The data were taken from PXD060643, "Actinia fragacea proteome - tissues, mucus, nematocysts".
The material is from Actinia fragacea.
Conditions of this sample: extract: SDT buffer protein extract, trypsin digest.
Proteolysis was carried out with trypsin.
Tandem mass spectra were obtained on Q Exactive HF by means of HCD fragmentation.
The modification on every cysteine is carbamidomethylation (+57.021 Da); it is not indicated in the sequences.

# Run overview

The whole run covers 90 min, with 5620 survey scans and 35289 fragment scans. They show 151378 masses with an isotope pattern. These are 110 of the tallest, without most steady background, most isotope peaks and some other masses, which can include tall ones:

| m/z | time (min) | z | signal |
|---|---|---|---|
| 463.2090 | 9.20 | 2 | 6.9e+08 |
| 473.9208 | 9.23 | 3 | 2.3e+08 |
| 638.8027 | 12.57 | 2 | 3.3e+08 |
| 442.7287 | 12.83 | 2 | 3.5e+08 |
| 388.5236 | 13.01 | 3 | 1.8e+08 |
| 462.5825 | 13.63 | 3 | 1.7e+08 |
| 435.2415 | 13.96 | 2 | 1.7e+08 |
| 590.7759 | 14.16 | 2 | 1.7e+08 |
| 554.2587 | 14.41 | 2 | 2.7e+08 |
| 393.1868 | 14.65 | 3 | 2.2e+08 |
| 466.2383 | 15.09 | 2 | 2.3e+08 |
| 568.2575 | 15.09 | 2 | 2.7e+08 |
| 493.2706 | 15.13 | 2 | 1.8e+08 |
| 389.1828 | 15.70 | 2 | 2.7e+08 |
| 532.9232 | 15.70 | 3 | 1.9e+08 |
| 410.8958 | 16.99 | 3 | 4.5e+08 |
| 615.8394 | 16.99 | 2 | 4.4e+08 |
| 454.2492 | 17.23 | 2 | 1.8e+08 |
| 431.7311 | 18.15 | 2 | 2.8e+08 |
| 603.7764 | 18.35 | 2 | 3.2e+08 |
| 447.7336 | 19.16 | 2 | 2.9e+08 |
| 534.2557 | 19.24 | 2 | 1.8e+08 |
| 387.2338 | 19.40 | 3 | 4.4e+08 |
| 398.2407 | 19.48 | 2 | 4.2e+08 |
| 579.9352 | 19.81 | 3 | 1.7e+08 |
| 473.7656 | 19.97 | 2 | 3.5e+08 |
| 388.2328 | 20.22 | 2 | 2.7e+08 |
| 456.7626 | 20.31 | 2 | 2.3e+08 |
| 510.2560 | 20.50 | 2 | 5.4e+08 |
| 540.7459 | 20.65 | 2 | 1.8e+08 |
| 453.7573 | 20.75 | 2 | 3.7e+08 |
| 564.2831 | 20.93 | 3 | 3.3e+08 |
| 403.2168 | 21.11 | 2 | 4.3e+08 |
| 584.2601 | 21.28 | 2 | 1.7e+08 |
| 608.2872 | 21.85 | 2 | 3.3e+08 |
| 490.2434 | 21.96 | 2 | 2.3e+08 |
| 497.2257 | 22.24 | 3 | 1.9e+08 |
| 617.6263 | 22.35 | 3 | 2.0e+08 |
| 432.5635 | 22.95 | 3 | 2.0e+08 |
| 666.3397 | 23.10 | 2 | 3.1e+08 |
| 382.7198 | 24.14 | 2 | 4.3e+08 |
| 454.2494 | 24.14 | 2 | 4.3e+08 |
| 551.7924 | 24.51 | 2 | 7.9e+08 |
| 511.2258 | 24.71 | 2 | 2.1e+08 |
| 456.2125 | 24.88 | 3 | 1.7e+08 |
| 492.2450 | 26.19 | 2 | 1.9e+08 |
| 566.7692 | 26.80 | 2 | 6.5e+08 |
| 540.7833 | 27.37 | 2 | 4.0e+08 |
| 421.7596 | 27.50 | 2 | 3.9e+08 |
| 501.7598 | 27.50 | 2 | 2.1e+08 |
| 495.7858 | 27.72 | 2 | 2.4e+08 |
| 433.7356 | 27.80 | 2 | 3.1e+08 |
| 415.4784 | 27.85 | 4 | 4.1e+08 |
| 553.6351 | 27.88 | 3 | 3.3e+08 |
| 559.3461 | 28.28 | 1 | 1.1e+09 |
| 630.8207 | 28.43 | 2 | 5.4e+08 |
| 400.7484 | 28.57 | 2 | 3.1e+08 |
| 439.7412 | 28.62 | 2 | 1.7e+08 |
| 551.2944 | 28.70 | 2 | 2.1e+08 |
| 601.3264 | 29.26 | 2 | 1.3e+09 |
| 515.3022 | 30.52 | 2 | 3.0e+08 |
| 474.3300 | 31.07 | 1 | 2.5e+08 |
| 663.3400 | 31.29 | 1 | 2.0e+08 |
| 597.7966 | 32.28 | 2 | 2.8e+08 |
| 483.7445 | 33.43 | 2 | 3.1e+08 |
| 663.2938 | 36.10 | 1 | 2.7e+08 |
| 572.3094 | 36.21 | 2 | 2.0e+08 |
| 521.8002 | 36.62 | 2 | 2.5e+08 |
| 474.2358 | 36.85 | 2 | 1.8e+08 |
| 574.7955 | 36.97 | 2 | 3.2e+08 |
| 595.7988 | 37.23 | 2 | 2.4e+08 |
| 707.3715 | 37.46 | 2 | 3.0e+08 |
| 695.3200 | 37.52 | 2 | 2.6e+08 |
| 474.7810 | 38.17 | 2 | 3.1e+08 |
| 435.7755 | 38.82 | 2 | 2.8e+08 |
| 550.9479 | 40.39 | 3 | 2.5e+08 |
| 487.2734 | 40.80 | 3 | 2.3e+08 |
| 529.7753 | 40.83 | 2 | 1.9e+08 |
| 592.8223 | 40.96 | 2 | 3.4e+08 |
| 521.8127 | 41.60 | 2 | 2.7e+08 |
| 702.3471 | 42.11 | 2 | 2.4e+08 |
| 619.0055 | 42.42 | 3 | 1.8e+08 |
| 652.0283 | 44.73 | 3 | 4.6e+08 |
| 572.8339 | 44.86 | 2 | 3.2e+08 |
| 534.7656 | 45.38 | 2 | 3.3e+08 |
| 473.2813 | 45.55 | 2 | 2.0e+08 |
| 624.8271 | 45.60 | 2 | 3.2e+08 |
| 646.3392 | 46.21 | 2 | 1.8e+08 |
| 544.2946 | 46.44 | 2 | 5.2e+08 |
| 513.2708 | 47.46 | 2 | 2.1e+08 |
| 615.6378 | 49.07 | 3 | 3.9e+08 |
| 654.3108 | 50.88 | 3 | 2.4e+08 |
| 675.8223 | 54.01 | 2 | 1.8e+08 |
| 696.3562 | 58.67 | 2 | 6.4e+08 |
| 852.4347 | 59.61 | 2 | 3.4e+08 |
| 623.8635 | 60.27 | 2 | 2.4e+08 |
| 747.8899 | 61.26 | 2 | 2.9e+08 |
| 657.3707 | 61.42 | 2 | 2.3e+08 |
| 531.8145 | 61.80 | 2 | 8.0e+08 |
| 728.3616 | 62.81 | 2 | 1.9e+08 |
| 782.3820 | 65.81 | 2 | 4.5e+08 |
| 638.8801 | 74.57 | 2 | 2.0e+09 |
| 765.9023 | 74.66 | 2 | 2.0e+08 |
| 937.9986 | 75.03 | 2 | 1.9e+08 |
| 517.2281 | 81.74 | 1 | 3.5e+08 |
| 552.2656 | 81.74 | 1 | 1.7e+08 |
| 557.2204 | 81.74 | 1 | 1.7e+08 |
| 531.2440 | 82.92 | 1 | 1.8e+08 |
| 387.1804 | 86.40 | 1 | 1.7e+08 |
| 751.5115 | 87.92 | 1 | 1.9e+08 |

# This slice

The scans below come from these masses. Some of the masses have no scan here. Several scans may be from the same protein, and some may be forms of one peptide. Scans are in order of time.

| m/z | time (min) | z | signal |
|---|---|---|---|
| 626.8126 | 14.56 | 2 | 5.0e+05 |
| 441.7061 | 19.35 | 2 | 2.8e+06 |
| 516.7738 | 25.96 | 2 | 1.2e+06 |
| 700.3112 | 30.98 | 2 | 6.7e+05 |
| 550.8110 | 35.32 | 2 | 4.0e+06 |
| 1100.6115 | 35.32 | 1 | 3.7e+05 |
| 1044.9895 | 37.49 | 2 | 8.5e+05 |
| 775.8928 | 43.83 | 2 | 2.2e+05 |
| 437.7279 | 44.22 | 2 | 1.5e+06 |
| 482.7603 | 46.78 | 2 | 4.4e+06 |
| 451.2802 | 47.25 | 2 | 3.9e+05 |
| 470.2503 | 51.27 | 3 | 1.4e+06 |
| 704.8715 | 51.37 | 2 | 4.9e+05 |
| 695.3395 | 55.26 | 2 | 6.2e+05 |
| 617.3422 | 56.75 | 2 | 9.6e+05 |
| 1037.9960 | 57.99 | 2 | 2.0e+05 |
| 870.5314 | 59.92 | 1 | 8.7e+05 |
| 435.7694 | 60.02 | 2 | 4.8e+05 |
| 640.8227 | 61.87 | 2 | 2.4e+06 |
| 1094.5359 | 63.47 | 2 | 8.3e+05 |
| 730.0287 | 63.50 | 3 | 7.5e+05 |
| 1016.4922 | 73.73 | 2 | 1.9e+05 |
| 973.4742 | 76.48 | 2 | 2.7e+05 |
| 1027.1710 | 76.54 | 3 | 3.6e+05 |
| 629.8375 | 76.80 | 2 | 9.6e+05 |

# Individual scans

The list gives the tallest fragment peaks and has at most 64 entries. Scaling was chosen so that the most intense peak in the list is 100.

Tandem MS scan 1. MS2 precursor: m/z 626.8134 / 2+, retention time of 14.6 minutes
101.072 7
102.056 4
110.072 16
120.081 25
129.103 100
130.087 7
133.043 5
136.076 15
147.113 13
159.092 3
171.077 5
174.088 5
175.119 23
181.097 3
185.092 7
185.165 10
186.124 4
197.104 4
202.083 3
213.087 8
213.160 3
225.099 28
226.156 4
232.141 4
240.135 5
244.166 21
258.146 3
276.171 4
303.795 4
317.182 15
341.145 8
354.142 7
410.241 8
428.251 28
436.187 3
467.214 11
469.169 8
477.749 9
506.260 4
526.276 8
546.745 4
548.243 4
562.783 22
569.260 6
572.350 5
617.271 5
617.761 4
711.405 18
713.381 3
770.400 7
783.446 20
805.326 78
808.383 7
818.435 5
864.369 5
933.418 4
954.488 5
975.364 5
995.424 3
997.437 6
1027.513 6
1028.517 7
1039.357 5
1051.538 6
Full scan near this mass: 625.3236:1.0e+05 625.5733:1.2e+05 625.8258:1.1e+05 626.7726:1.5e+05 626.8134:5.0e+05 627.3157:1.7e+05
Candidates: none found

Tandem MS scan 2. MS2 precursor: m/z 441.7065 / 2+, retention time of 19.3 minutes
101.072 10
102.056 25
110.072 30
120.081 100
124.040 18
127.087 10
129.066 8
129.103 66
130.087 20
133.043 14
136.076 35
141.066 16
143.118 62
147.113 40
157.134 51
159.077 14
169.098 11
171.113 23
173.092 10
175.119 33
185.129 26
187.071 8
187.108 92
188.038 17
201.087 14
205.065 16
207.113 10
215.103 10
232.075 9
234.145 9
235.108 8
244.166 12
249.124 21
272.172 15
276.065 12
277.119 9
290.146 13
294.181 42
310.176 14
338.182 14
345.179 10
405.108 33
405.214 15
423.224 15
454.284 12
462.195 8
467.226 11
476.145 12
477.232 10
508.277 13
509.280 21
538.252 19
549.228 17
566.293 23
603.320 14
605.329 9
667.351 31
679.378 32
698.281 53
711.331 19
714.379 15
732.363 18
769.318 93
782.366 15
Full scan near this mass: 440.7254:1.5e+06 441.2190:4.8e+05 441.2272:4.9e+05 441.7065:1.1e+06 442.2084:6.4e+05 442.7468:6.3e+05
Candidates:
  IACDEFK: firm
From: Uncharacterized protein LOC116297600 (LOC116297600, A0A6P8IAJ5, Actinia tenebrosa)
Interpreted peaks:
imm(E) 102.056
imm(F) 120.081
y1-H2O 129.103
y1-NH3 130.087
imm(C(cam)) 133.043
y1 147.113
a2 157.134
b2 185.129
y2 294.181
int(CDE) 405.108
y3-H2O 405.214
y3 423.224
int(ACDE) 476.145
y4 538.252
y5 698.281
y6 769.318

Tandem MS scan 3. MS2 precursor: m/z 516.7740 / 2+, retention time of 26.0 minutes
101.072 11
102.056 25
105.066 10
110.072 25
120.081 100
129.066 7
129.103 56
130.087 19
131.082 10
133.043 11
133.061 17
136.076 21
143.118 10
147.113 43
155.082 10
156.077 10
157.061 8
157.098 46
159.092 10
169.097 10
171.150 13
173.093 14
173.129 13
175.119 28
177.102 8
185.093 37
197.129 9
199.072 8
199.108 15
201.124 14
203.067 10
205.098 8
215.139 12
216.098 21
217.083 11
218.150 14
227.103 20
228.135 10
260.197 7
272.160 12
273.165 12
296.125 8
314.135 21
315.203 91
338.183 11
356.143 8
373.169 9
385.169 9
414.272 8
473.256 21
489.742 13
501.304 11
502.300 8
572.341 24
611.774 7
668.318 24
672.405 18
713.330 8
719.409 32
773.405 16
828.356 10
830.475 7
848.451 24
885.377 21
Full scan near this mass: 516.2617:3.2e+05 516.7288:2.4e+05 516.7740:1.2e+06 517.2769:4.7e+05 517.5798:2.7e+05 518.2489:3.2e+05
Candidates:
  SPEFASVPAK: firm
From: Talin-2-like (LOC116304195, A0A6P8IU60, Actinia tenebrosa)
Interpreted peaks:
imm(E) 102.056
imm(F) 120.081
y1-H2O 129.103
y1-NH3 130.087
y1 147.113
a2 157.098
int(PA) 169.097
b2 185.093
int(VP) 197.129
int(PE-CO) 199.108
y2-NH3 201.124
y2 218.150
int(PE) 227.103
b3-H2O 296.125
b3 314.135
y3 315.203
y4 414.272
y9^2+ 473.256
y5 501.304
y6 572.341
y7 719.409
y8 848.451

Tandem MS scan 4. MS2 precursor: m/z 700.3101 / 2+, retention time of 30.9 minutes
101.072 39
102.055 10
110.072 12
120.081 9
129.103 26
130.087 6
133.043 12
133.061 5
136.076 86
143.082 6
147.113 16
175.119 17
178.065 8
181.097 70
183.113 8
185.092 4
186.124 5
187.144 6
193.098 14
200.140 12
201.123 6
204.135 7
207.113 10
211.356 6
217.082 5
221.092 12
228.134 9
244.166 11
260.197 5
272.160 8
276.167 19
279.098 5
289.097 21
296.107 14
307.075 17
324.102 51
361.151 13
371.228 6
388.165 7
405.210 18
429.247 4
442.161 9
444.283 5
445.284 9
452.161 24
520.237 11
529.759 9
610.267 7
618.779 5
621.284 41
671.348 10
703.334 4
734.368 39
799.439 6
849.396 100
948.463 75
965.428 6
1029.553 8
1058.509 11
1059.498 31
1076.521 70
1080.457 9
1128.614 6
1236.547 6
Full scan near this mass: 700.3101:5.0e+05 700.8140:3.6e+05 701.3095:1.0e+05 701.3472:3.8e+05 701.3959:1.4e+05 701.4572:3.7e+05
Candidates:
  YCQVDITDETR: firm
From: Biogenesis of lysosome-related organelles complex 1 subunit 4-like (LOC116299536, A0A6P8IA71, Actinia tenebrosa)
Interpreted peaks:
imm(Q) 101.072
imm(E) 102.055
imm(C(cam)) 133.043
imm(Y) 136.076
y1 175.119
int(QV-CO) 200.140
int(TD) 217.082
int(QV) 228.134
y2 276.167
int(CQ) 289.097
a2 296.107
b2 324.102
int(CQV) 388.165
y3 405.210
b3 452.161
y4 520.237
y9-H2O^2+ 529.759
y10-NH3^2+ 610.267
y10^2+ 618.779
y5 621.284
y6 734.368
y7 849.396
y8 948.463
y9-H2O 1058.509
y9-NH3 1059.498
y9 1076.521
y10 1236.547

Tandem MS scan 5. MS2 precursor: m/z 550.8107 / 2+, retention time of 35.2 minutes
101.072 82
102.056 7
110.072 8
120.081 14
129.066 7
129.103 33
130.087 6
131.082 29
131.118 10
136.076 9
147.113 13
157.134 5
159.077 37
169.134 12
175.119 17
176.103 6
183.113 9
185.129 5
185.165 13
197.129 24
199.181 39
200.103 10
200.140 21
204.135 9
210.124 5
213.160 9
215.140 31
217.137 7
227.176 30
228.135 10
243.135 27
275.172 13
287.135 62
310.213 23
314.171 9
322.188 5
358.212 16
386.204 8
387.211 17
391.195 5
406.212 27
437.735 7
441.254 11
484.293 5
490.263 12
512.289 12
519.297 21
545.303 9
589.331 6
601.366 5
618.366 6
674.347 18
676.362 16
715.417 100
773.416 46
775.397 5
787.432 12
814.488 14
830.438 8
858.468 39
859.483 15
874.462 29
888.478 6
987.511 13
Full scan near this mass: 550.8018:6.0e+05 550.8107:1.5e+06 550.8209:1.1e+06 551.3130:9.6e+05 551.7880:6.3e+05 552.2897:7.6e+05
Candidates:
  SAQVPVIMAGK: firm
From: Talin-2-like (LOC116304195, A0A6P8IU60, Actinia tenebrosa)
Interpreted peaks:
imm(Q) 101.072
y1-H2O 129.103
y1-NH3 130.087
a2 131.082
y1 147.113
b2 159.077
y2 204.135
y3 275.172
b3 287.135
int(PVI) 310.213
y7^2+ 358.212
b4 386.204
y4 406.212
int(PVIM) 441.254
int(PVIMA) 512.289
y5 519.297
y6 618.366
y7 715.417
y8 814.488

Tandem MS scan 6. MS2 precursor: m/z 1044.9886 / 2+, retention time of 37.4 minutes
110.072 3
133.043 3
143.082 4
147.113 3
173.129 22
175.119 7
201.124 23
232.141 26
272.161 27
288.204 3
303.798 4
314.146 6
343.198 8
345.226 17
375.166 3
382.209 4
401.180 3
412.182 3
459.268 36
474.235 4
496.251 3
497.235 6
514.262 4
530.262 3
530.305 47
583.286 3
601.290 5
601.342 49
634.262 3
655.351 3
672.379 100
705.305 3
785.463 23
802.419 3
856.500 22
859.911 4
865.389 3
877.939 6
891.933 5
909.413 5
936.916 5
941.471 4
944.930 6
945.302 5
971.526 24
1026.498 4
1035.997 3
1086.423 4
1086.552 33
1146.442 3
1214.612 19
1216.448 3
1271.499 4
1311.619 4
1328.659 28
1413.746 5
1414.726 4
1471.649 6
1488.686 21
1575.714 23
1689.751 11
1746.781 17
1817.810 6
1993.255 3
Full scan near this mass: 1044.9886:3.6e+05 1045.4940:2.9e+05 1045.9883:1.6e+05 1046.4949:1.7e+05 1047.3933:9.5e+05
Candidates:
  TVAAGNSCNQDDAIAAANLGR: firm
From: Talin-2-like (LOC116304195, A0A6P8IU60, Actinia tenebrosa)
Interpreted peaks:
imm(C(cam)) 133.043
int(AA) 143.082
a2 173.129
y1 175.119
b2 201.124
y2 232.141
b3 272.161
int(AAGN) 314.146
b4 343.198
y3 345.226
b5-H2O 382.209
y4 459.268
b6-H2O 496.251
b6-NH3 497.235
b6 514.262
y5 530.305
b7-H2O 583.286
b7 601.290
y6 601.342
y7-NH3 655.351
y7 672.379
y8 785.463
y9 856.500
y17-NH3^2+ 865.389
y18^2+ 909.413
y19^2+ 944.930
y10 971.526
y11 1086.552
y12 1214.612
b12-NH3 1216.448
y13-NH3 1311.619
y13 1328.659
y14-NH3 1471.649
y14 1488.686
y15 1575.714
y16 1689.751
y17 1746.781
y18 1817.810

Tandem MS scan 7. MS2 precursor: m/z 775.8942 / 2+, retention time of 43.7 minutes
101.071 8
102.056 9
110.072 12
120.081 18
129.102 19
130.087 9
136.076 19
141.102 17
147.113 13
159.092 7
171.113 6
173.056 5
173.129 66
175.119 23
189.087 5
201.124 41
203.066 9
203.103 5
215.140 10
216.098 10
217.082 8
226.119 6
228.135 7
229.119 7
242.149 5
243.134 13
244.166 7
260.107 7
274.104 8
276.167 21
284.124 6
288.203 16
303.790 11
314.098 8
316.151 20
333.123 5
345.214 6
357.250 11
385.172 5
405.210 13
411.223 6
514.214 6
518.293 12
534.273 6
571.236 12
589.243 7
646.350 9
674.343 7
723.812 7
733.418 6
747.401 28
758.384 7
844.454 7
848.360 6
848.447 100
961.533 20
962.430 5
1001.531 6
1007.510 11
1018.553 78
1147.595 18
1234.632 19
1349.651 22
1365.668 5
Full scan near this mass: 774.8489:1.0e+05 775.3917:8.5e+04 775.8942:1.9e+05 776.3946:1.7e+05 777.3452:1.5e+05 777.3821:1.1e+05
Candidates:
  SLDSEGITTQLETR as its M+1 isotope: firm
From: Biogenesis of lysosome-related organelles complex 1 subunit 4-like (LOC116299536, A0A6P8IA71, Actinia tenebrosa)
Interpreted peaks:
imm(Q) 101.071
imm(E) 102.056
int(GI) 171.113
a2 173.129
y1 175.119
int(SE-CO) 189.087
b2 201.124
int(DS) 203.066
int(TT) 203.103
int(IT) 215.140
int(SE) 217.082
int(LD) 229.119
int(QL) 242.149
int(LE) 243.134
int(SEG) 274.104
y2 276.167
b3 316.151
b4-H2O 385.172
y3 405.210
b5-H2O 514.214
y4 518.293
b6-H2O 571.236
b6 589.243
y5 646.350
y6 747.401
y7 848.447
y8 961.533
y9-NH3 1001.531
y9 1018.553
y10 1147.595
y11 1234.632
y12 1349.651

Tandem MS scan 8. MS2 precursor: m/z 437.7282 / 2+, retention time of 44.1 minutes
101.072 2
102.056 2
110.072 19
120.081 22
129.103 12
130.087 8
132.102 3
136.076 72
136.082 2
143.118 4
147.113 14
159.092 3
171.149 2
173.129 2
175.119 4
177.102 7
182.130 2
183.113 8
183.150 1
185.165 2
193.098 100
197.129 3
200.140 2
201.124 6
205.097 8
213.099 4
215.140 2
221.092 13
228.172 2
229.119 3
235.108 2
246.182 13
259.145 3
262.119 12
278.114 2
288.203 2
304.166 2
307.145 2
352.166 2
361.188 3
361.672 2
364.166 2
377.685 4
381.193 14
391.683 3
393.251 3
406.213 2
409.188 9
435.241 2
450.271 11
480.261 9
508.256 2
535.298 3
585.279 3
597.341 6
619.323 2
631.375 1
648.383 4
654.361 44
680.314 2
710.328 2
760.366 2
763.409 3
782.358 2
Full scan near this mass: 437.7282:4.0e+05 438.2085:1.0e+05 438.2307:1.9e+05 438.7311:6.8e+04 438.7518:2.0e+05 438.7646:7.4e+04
Candidates:
  GYGFGFVK: firm
From: Voltage-dependent anion-selective channel protein 2-like (LOC116298539, A0A6P8ICS7, Actinia tenebrosa)
Interpreted peaks:
imm(F) 120.081
y1-H2O 129.103
y1-NH3 130.087
imm(Y) 136.076
y1 147.113
int(GF-CO) 177.102
a2 193.098
int(GF) 205.097
b2 221.092
y2-H2O 228.172
y2 246.182
int(GFG) 262.119
b3 278.114
int(GFV) 304.166
int(FGF) 352.166
y3 393.251
int(GFGF) 409.188
y4 450.271
y5 597.341
y6 654.361
b7-H2O 710.328

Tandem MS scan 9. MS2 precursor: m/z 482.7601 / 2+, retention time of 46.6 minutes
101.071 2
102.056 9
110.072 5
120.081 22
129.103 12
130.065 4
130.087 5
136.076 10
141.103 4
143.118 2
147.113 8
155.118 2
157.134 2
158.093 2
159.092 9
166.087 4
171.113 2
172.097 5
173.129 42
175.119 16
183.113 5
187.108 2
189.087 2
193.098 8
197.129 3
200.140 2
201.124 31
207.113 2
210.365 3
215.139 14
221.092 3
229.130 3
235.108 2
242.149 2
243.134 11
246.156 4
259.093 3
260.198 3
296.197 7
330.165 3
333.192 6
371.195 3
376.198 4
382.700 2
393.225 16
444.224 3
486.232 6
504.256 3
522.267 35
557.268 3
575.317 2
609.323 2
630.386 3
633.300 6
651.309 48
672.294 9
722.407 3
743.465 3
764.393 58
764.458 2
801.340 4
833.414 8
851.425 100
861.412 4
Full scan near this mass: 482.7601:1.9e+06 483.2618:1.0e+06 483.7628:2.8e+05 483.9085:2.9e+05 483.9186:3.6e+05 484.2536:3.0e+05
Candidates:
  ISLEEFAR: firm
From: Uncharacterized protein LOC116297600 (LOC116297600, A0A6P8IAJ5, Actinia tenebrosa)
Interpreted peaks:
imm(E) 102.056
imm(F) 120.081
y1-NH3 158.093
a2 173.129
y1 175.119
b2-H2O 183.113
b2 201.124
int(LE-CO) 215.139
y2-NH3 229.130
int(LE) 243.134
y2 246.156
int(EE) 259.093
b3-H2O 296.197
int(SLE) 330.165
y3-NH3 376.198
y6^2+ 382.700
y3 393.225
y4-H2O 504.256
y4 522.267
y5-H2O 633.300
y5 651.309
y6 764.393
y7-H2O 833.414
y7 851.425

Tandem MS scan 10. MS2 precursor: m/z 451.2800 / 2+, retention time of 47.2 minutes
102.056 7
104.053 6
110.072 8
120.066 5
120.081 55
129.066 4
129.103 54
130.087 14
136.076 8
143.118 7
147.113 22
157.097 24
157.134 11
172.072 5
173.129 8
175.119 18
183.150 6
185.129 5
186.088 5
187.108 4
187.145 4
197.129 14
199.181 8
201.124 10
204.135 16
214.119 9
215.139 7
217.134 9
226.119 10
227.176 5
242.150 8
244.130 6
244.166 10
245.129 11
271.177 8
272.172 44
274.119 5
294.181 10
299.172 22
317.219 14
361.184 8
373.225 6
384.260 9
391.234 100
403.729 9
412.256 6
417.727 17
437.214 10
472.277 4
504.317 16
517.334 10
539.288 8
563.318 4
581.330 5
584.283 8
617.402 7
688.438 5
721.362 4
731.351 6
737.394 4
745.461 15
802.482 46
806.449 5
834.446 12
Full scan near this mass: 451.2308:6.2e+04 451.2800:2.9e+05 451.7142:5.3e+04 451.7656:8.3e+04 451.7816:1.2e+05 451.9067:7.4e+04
Candidates:
  VGGALLPFK: firm
From: Protein crumbs-like (LOC116293790, A0A6P8HPW3, Actinia tenebrosa)
Interpreted peaks:
imm(F) 120.081
int(GA) 129.066
a2 129.103
y1-NH3 130.087
y1 147.113
b2 157.097
int(AL-CO) 157.134
int(AL) 185.129
int(GGA) 186.088
int(LL-CO) 199.181
b3 214.119
int(PF-CO) 217.134
int(LL) 227.176
int(GAL) 242.150
int(PF) 245.129
y2 294.181
int(GGAL) 299.172
y3-H2O 373.225
y3 391.234
y4 504.317
y5 617.402
y6 688.438
y7 745.461
y8 802.482

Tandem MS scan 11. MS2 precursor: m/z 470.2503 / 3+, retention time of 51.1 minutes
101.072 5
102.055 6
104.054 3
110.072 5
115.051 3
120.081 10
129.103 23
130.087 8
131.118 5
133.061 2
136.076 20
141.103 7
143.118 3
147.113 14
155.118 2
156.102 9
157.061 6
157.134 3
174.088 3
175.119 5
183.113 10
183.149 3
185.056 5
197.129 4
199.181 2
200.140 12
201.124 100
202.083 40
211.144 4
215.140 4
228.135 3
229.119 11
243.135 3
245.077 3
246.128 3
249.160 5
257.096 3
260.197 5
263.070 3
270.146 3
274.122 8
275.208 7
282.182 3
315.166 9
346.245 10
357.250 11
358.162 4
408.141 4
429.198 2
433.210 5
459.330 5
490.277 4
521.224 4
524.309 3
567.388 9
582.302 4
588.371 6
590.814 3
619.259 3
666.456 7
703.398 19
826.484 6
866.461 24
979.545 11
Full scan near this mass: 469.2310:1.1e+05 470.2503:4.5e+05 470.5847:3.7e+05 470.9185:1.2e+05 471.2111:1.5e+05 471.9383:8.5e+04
Candidates:
  DISNLYDEIAKK: firm
From: Talin-2-like (LOC116304195, A0A6P8IU60, Actinia tenebrosa)
Interpreted peaks:
imm(E) 102.055
y1-H2O 129.103
y1-NH3 130.087
imm(Y) 136.076
y1 147.113
int(SN-CO) 174.088
int(AK) 200.140
a2 201.124
int(SN) 202.083
int(EI-CO) 215.140
int(NL) 228.135
b2 229.119
int(EI) 243.135
int(DE) 245.077
y2 275.208
int(ISN) 315.166
y3 346.245
int(DEI) 358.162
int(YDE) 408.141
int(DEIA) 429.198
y4 459.330
y8^2+ 490.277
int(LYDE) 521.224
y10-NH3^2+ 582.302
y5 588.371
y10^2+ 590.814
y6 703.398
y7 866.461
y8 979.545

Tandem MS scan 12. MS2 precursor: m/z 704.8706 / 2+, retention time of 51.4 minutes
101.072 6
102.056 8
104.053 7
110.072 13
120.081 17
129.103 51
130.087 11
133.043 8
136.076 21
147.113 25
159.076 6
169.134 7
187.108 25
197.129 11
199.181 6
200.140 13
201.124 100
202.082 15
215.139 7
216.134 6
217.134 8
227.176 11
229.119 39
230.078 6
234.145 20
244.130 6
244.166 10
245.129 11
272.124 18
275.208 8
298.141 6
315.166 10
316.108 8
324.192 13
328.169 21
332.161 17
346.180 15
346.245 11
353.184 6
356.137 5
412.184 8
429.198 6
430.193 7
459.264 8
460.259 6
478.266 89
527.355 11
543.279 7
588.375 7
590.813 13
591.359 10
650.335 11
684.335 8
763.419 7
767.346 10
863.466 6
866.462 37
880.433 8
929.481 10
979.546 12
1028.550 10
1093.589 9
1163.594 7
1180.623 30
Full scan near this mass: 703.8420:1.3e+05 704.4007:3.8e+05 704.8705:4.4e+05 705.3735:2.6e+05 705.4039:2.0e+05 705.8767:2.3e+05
Same neutral mass as scan 11, at another charge and at about the same time. Recurring here: scan 11's b2, y1, y2, y3, y5, y7, y8 and y10^2+.
Candidates:
  DISNLYDEIAKK: firm
From: Talin-2-like (LOC116304195, A0A6P8IU60, Actinia tenebrosa)
Interpreted peaks:
imm(E) 102.056
y1-H2O 129.103
y1-NH3 130.087
imm(Y) 136.076
y1 147.113
a2 201.124
b2 229.119
y2 275.208
b3-H2O 298.141
int(ISN) 315.166
y3 346.245
b4-H2O 412.184
int(DEIA) 429.198
b4 430.193
b5 543.279
y5 588.375
y10^2+ 590.813
y7 866.462
y8 979.546
y9 1093.589
y10-NH3 1163.594
y10 1180.623
Probably mixed in: ADAPHFQIIGNDAITDSTVK, 3+, precursor 705.02. Ions: y6 650.335, y7 763.419, b7 767.346, b8 880.433

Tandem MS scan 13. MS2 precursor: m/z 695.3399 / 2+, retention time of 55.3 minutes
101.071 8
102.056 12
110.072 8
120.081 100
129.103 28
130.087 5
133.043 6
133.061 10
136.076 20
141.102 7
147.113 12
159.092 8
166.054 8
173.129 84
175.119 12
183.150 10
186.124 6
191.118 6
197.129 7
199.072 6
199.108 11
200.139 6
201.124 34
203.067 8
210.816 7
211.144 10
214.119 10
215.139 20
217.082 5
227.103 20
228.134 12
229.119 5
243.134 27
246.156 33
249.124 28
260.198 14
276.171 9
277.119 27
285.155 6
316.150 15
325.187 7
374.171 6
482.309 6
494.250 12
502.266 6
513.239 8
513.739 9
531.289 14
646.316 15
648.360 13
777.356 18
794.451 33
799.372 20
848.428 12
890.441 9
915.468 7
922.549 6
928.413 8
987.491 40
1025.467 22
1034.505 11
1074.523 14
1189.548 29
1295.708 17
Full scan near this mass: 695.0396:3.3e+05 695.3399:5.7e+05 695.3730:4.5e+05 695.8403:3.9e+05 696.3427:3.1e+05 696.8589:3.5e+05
Candidates:
  SIDSPLMDAVDAR: firm
From: Talin-2-like (LOC116304195, A0A6P8IU60, Actinia tenebrosa)
Interpreted peaks:
a2 173.129
y1 175.119
b2 201.124
y2 246.156
b3 316.150
y9^2+ 494.250
y5 531.289
y6 646.316
y7 777.356
y8 890.441
y9 987.491
y10 1074.523
y11 1189.548

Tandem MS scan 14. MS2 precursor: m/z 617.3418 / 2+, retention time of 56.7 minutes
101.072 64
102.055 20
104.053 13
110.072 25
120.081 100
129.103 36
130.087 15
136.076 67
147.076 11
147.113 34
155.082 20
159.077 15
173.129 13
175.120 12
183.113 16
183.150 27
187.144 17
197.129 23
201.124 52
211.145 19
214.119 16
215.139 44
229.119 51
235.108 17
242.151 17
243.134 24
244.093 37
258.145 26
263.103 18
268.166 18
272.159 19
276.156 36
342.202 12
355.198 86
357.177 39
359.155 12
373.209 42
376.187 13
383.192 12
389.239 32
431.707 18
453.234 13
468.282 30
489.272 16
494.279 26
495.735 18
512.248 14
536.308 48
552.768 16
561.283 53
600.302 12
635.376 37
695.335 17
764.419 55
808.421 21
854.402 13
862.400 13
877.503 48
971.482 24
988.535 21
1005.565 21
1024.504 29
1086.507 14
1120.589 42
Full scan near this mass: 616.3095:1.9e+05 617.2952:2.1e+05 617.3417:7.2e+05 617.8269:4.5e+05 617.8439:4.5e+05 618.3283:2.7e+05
Candidates:
  IDQLEVFIEK: firm
From: Biogenesis of lysosome-related organelles complex 1 subunit 4-like (LOC116299536, A0A6P8IA71, Actinia tenebrosa)
Interpreted peaks:
imm(Q) 101.072
imm(E) 102.055
imm(F) 120.081
y1-H2O 129.103
y1-NH3 130.087
y1 147.113
a2 201.124
b2 229.119
y2-H2O 258.145
y2 276.156
int(LEV) 342.202
b3 357.177
int(EVF) 376.187
y3 389.239
b4-NH3 453.234
int(LEVF) 489.272
y8-H2O^2+ 494.279
y4 536.308
y5 635.376
y6 764.419
y7 877.503
y8-NH3 988.535
y8 1005.565
y9 1120.589

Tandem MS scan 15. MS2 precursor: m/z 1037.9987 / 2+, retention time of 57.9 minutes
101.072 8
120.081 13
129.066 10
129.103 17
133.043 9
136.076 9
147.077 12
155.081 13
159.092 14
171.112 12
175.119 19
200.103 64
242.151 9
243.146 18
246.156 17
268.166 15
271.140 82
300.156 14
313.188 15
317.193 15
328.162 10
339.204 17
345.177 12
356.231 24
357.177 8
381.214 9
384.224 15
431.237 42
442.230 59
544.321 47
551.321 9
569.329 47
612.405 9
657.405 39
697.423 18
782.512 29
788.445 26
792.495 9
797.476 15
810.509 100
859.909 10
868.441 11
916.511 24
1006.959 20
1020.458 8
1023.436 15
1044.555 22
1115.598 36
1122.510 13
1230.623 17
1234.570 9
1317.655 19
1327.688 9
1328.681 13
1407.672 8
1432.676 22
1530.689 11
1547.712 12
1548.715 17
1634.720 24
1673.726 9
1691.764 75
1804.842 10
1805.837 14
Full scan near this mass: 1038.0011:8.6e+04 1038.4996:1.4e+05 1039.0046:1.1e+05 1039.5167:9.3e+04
Candidates:
  GAAALGSDDSDAQQMLLNAAR: firm
From: Talin-2-like (LOC116304195, A0A6P8IU60, Actinia tenebrosa)
Interpreted peaks:
a2 101.072
b2 129.066
int(LG) 171.112
y1 175.119
b3 200.103
int(ALG) 242.151
a4 243.146
y2 246.156
b4 271.140
int(AALG) 313.188
y3 317.193
int(AQQ) 328.162
a5 356.231
b5 384.224
y4 431.237
y5 544.321
y6 657.405
y7 788.445
y8 916.511
y9 1044.555
y10 1115.598
y11 1230.623
y12 1317.655
y13 1432.676
y14-NH3 1530.689
y14 1547.712
y14 isotope 1548.715
y16 1691.764
y17 1804.842
y17 isotope 1805.837

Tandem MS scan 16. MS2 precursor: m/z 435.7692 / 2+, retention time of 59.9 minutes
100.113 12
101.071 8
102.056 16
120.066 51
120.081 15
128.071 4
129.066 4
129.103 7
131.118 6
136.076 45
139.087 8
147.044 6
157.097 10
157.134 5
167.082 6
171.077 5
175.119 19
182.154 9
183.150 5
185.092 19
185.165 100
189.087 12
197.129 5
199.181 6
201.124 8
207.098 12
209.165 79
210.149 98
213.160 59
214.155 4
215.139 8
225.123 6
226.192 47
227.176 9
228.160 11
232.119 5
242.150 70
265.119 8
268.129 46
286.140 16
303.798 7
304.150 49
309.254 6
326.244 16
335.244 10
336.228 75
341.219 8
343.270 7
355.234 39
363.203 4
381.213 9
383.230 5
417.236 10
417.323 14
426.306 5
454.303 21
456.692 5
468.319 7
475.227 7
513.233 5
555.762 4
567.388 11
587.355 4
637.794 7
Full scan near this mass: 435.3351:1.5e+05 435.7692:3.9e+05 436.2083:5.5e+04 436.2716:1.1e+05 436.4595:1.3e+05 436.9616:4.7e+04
Candidates:
  VILQLPST: firm
From: Uncharacterized protein LOC116297600 (LOC116297600, A0A6P8IAJ5, Actinia tenebrosa)
Interpreted peaks:
imm(Q) 101.071
y1-H2O 102.056
y1 120.066
a2 185.165
y2-H2O 189.087
y2 207.098
b2 213.160
y3-H2O 286.140
y3 304.150
b3 326.244
int(ILQ) 355.234
y4 417.236
a4 426.306
b4 454.303
int(ILQL) 468.319
b5 567.388

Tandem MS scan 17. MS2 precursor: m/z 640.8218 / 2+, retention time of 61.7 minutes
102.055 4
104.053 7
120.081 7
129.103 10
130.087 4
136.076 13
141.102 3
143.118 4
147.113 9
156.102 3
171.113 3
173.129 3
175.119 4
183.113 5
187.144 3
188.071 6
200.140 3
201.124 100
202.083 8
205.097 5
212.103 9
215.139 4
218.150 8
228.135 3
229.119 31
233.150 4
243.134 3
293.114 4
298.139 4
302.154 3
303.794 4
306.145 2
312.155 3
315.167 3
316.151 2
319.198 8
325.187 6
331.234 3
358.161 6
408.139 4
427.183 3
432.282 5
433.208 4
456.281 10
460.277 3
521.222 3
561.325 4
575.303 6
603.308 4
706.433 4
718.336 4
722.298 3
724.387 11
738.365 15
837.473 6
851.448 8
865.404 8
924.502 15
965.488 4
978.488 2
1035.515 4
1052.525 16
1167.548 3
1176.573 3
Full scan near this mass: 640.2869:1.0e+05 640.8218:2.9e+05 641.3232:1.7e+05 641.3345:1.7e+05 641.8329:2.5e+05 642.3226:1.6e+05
Compared with scan 12, this peptide measures about 128.10 Da lighter. Recurring here: that scan's b2 and y1. Moved by the same mass: scan 12's y3 to 218.150 (y2 here), y5 to 460.277 (y4 here), y7 to 738.365 (y6 here), y8 to 851.448 (y7 here), y9 to 965.488 (y8 here).
Candidates:
  DISNLYDEIAK: firm
From: Talin-2-like (LOC116304195, A0A6P8IU60, Actinia tenebrosa)
Interpreted peaks:
imm(E) 102.055
y1-H2O 129.103
y1-NH3 130.087
imm(Y) 136.076
y1 147.113
y2-H2O 200.140
a2 201.124
int(SN) 202.083
int(EI-CO) 215.139
y2 218.150
int(NL) 228.135
b2 229.119
int(EI) 243.134
b3-H2O 298.139
int(ISN) 315.167
b3 316.151
y3 331.234
int(DEI) 358.161
int(YDE) 408.139
y4 460.277
int(LYDE) 521.222
y5 575.303
y6 738.365
y7 851.448
y8 965.488
y9 1052.525

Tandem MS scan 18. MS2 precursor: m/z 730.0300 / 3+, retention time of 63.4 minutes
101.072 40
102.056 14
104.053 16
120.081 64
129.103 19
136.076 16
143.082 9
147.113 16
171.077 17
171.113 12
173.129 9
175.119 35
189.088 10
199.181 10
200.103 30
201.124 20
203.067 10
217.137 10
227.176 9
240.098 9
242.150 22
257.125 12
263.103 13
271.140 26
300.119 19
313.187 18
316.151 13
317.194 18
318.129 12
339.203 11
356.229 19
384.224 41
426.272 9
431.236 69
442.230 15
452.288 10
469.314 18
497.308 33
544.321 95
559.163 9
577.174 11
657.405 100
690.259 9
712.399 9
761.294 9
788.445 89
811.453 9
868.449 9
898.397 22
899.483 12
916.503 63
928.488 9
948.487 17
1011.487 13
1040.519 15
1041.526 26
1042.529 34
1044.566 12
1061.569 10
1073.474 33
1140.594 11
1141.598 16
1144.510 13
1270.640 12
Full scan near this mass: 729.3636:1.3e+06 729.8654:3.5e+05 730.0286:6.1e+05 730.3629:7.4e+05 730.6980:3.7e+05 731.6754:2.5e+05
Against scan 15, this peptide measures about 113.09 Da heavier. Recurring here: that scan's y1, y3, y4, y5, y6, y7, y8 and y9. Moved by the same mass: that scan's b2 to 242.150 (b3 here), b3 to 313.187 (b4 here), b4 to 384.224 (b5 here), b5 to 497.308 (b6 here).
Candidates:
  LGAAALGSDDSDAQQMLLNAAR: firm
From: Talin-2-like (LOC116304195, A0A6P8IU60, Actinia tenebrosa)
Interpreted peaks:
imm(Q) 101.072
imm(M) 104.053
int(AA) 143.082
b2 171.113
y1 175.119
int(LL-CO) 199.181
int(AQ) 200.103
int(SD) 203.067
int(LL) 227.176
b3 242.150
int(QQ) 257.125
int(GAAA) 271.140
b4 313.187
y3 317.194
a5 356.229
b5 384.224
y4 431.236
a6 469.314
b6 497.308
y5 544.321
y6 657.405
y7 788.445
y8-NH3 899.483
y8 916.503
y9 1044.566
b12 1073.474
b13 1144.510

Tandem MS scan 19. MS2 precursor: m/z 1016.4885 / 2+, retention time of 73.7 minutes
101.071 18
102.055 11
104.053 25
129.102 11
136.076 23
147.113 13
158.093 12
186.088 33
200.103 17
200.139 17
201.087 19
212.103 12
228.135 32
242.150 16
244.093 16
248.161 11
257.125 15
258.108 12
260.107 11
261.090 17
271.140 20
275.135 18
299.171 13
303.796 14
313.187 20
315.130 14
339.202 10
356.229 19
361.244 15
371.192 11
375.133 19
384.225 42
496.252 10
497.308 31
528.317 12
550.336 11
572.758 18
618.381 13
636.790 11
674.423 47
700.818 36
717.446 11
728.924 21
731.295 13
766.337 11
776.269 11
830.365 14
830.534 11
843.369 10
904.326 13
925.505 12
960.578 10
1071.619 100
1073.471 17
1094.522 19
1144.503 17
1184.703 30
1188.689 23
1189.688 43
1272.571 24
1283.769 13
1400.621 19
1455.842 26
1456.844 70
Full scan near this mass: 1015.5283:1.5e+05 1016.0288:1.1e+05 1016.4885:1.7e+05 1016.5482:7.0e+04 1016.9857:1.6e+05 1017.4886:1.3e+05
Compared with scan 18, the neutral mass is about 156.11 Da lighter. Shared peaks include scan 18's b3, b4, b5, b6, b12 and b13. Shifted by that mass: scan 18's y4 to 275.135 (y3 here).
Candidates:
  LGAAALGSDDSDAQQMLLNAA: good
From: Talin-2-like (LOC116304195, A0A6P8IU60, Actinia tenebrosa)
Interpreted peaks:
imm(Q) 101.071
imm(M) 104.053
b3 242.150
y3-H2O 257.125
y3-NH3 258.108
y3 275.135
b4 313.187
a5 356.229
y4-NH3 371.192
b5 384.225
b6 497.308
b12 1073.471
b13 1144.503
b14 1272.571
b15 1400.621

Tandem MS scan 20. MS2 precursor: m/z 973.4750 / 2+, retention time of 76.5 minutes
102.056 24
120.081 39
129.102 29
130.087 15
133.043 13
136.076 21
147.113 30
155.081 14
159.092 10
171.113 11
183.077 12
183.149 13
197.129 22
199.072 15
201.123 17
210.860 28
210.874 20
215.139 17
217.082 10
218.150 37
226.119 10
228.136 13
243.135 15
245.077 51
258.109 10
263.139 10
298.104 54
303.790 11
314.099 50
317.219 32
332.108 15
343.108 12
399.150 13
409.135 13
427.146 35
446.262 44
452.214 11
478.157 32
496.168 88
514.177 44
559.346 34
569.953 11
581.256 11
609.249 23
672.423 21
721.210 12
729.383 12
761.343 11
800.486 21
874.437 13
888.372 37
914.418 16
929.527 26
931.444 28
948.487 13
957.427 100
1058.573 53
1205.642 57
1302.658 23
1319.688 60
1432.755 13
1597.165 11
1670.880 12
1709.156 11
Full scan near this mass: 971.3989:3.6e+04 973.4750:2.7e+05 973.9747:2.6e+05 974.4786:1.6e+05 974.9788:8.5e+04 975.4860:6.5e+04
Candidates:
  [-17.0265]-QADESLNFEEQILEVAK: firm
From: Talin-2-like (LOC116304195, A0A6P8IU60, Actinia tenebrosa)
Interpreted peaks:
imm(E) 102.056
imm(F) 120.081
y1-H2O 129.102
y1-NH3 130.087
y1 147.113
a2 155.081
int(VA) 171.113
b2 183.077
int(ES-H2O) 199.072
y2-NH3 201.123
int(LE-CO) 215.139
int(ES) 217.082
y2 218.150
int(LN) 228.136
int(LE) 243.135
int(DE) 245.077
int(EQ) 258.109
b3 298.104
int(DES-H2O) 314.099
y3 317.219
int(DES) 332.108
a4 399.150
b4-H2O 409.135
b4 427.146
y4 446.262
b5-H2O 496.168
b5 514.177
y5 559.346
b6-H2O 609.249
y6 672.423
y7 800.486
b8 888.372
y8 929.527
y9 1058.573
y10 1205.642
y11-NH3 1302.658
y11 1319.688
y12 1432.755

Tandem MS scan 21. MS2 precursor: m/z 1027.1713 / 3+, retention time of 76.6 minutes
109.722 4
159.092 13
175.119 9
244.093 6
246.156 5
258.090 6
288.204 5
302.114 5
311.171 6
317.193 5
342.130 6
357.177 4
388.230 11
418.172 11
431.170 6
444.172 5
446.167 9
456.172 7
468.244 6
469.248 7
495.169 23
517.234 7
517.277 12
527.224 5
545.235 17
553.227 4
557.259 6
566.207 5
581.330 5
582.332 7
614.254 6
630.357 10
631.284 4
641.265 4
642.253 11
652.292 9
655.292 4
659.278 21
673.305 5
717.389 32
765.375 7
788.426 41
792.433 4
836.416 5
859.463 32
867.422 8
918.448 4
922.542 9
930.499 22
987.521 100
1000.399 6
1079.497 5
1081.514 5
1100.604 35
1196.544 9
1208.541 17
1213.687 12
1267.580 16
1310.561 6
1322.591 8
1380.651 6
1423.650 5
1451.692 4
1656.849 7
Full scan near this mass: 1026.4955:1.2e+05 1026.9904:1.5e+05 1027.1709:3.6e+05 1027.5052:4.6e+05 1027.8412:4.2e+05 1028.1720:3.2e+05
Candidates:
  GSDWVNPEDPNVIAENELLGAAASIEAAAR: firm
From: Talin-2-like (LOC116304195, A0A6P8IU60, Actinia tenebrosa)
Interpreted peaks:
imm(W) 159.092
y1 175.119
int(EN) 244.093
y2 246.156
int(DW) 302.114
int(VNP) 311.171
y3 317.193
int(PED) 342.130
int(NEL) 357.177
y4 388.230
a4 418.172
int(AENE) 444.172
b4 446.167
int(NPED) 456.172
y5 517.277
b5-H2O 527.224
b5 545.235
int(PEDPN) 553.227
y6 630.357
a6 631.284
b6-H2O 641.265
b6-NH3 642.253
int(PEDPNV) 652.292
b6 659.278
y7 717.389
y8 788.426
y9 859.463
y10 930.499
y11 987.521
b9 1000.399
y12 1100.604
y13 1213.687
b12 1310.561
b13 1423.650
y17 1656.849

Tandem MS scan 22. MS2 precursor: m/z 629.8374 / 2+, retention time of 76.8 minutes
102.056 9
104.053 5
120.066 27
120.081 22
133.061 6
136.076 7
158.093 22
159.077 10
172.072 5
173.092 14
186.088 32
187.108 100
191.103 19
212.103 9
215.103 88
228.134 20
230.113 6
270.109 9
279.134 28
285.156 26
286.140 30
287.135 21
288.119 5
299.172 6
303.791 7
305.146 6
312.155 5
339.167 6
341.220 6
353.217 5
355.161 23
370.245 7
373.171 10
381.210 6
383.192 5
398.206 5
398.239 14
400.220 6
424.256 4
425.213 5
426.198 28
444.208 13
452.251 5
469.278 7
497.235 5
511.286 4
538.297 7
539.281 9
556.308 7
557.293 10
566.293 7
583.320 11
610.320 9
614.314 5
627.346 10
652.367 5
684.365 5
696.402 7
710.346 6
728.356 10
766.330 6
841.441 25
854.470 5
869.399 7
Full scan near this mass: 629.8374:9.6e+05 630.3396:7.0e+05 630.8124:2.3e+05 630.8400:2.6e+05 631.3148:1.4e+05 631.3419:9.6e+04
Candidates:
  DVASALGNLINAT: firm
From: Talin-2-like (LOC116304195, A0A6P8IU60, Actinia tenebrosa)
Interpreted peaks:
y1-H2O 102.056
y1 120.066
int(NA-CO) 158.093
int(AS) 159.077
int(GN) 172.072
y2-H2O 173.092
int(NA) 186.088
a2 187.108
y2 191.103
int(ASA-H2O) 212.103
b2 215.103
int(NL) 228.134
int(ASA) 230.113
int(LGN) 285.156
b3 286.140
y3-H2O 287.135
y3-NH3 288.119
int(INA) 299.172
y3 305.146
int(NLI) 341.220
b4-H2O 355.161
b4 373.171
int(LGNL) 398.239
y4-H2O 400.220
b5-H2O 426.198
b5 444.208
b6-H2O 539.281
b6 557.293
b7 614.314
y6-H2O 627.346
y7-H2O 684.365
b8-H2O 710.346
b8 728.356
b9 841.441

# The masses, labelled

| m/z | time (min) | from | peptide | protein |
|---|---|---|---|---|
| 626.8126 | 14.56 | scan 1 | unassigned | - |
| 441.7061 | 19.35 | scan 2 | IACDEFK | Uncharacterized protein LOC116297600 (A0A6P8IAJ5) |
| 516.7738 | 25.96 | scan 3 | SPEFASVPAK | Talin-2-like (A0A6P8IU60) |
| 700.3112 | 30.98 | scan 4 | YCQVDITDETR | Biogenesis of lysosome-related organelles complex 1 subunit 4-like (A0A6P8IA71) |
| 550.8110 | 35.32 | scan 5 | SAQVPVIMAGK | Talin-2-like (A0A6P8IU60) |
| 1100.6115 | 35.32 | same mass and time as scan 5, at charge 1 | SAQVPVIMAGK | Talin-2-like (A0A6P8IU60) |
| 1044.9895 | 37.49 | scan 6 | TVAAGNSCNQDDAIAAANLGR | Talin-2-like (A0A6P8IU60) |
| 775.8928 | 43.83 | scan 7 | SLDSEGITTQLETR as its M+1 isotope | Biogenesis of lysosome-related organelles complex 1 subunit 4-like (A0A6P8IA71) |
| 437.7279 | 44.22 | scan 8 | GYGFGFVK | Voltage-dependent anion-selective channel protein 2-like (A0A6P8ICS7) |
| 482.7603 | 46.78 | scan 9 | ISLEEFAR | Uncharacterized protein LOC116297600 (A0A6P8IAJ5) |
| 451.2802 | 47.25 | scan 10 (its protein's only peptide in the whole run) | VGGALLPFK | Protein crumbs-like (A0A6P8HPW3) (rests on one peptide) |
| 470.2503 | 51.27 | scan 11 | DISNLYDEIAKK | Talin-2-like (A0A6P8IU60) |
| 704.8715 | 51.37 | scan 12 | DISNLYDEIAKK | Talin-2-like (A0A6P8IU60) |
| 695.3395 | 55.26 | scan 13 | SIDSPLMDAVDAR | Talin-2-like (A0A6P8IU60) |
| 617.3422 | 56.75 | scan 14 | IDQLEVFIEK | Biogenesis of lysosome-related organelles complex 1 subunit 4-like (A0A6P8IA71) |
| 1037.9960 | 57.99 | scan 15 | GAAALGSDDSDAQQMLLNAAR | Talin-2-like (A0A6P8IU60) |
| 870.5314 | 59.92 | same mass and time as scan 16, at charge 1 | VILQLPST | Uncharacterized protein LOC116297600 (A0A6P8IAJ5) |
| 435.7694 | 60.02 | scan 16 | VILQLPST | Uncharacterized protein LOC116297600 (A0A6P8IAJ5) |
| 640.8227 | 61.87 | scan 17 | DISNLYDEIAK | Talin-2-like (A0A6P8IU60) |
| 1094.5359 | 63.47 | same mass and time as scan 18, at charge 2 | LGAAALGSDDSDAQQMLLNAAR | Talin-2-like (A0A6P8IU60) |
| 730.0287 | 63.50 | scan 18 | LGAAALGSDDSDAQQMLLNAAR | Talin-2-like (A0A6P8IU60) |
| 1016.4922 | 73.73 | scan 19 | LGAAALGSDDSDAQQMLLNAA | Talin-2-like (A0A6P8IU60) |
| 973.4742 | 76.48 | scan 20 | [-17.0265]-QADESLNFEEQILEVAK | Talin-2-like (A0A6P8IU60) |
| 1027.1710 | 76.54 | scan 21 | GSDWVNPEDPNVIAENELLGAAASIEAAAR | Talin-2-like (A0A6P8IU60) |
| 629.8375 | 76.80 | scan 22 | DVASALGNLINAT | Talin-2-like (A0A6P8IU60) |

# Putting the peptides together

- Scans 2, 9 and 16: 3 peptides of Uncharacterized protein LOC116297600 (LOC116297600, A0A6P8IAJ5, Actinia tenebrosa). These scans cover residues 120-127, 139-146 and 170-176 of its 189 residues.
- Scans 3, 5, 6, 11, 12, 13, 15, 17, 18, 19, 20, 21 and 22: 12 peptides of Talin-2-like (LOC116304195, A0A6P8IU60, Actinia tenebrosa). These scans cover residues 1599-1608, 1615-1625, 1857-1869, 1915-1926, 2092-2126, 2217-2237, 2319-2348 and 2361-2377 of its 2562 residues.
- Scans 4, 7 and 14: 3 peptides of Biogenesis of lysosome-related organelles complex 1 subunit 4-like (LOC116299536, A0A6P8IA71, Actinia tenebrosa). These scans cover residues 28-38, 90-99 and 174-187 of its 194 residues.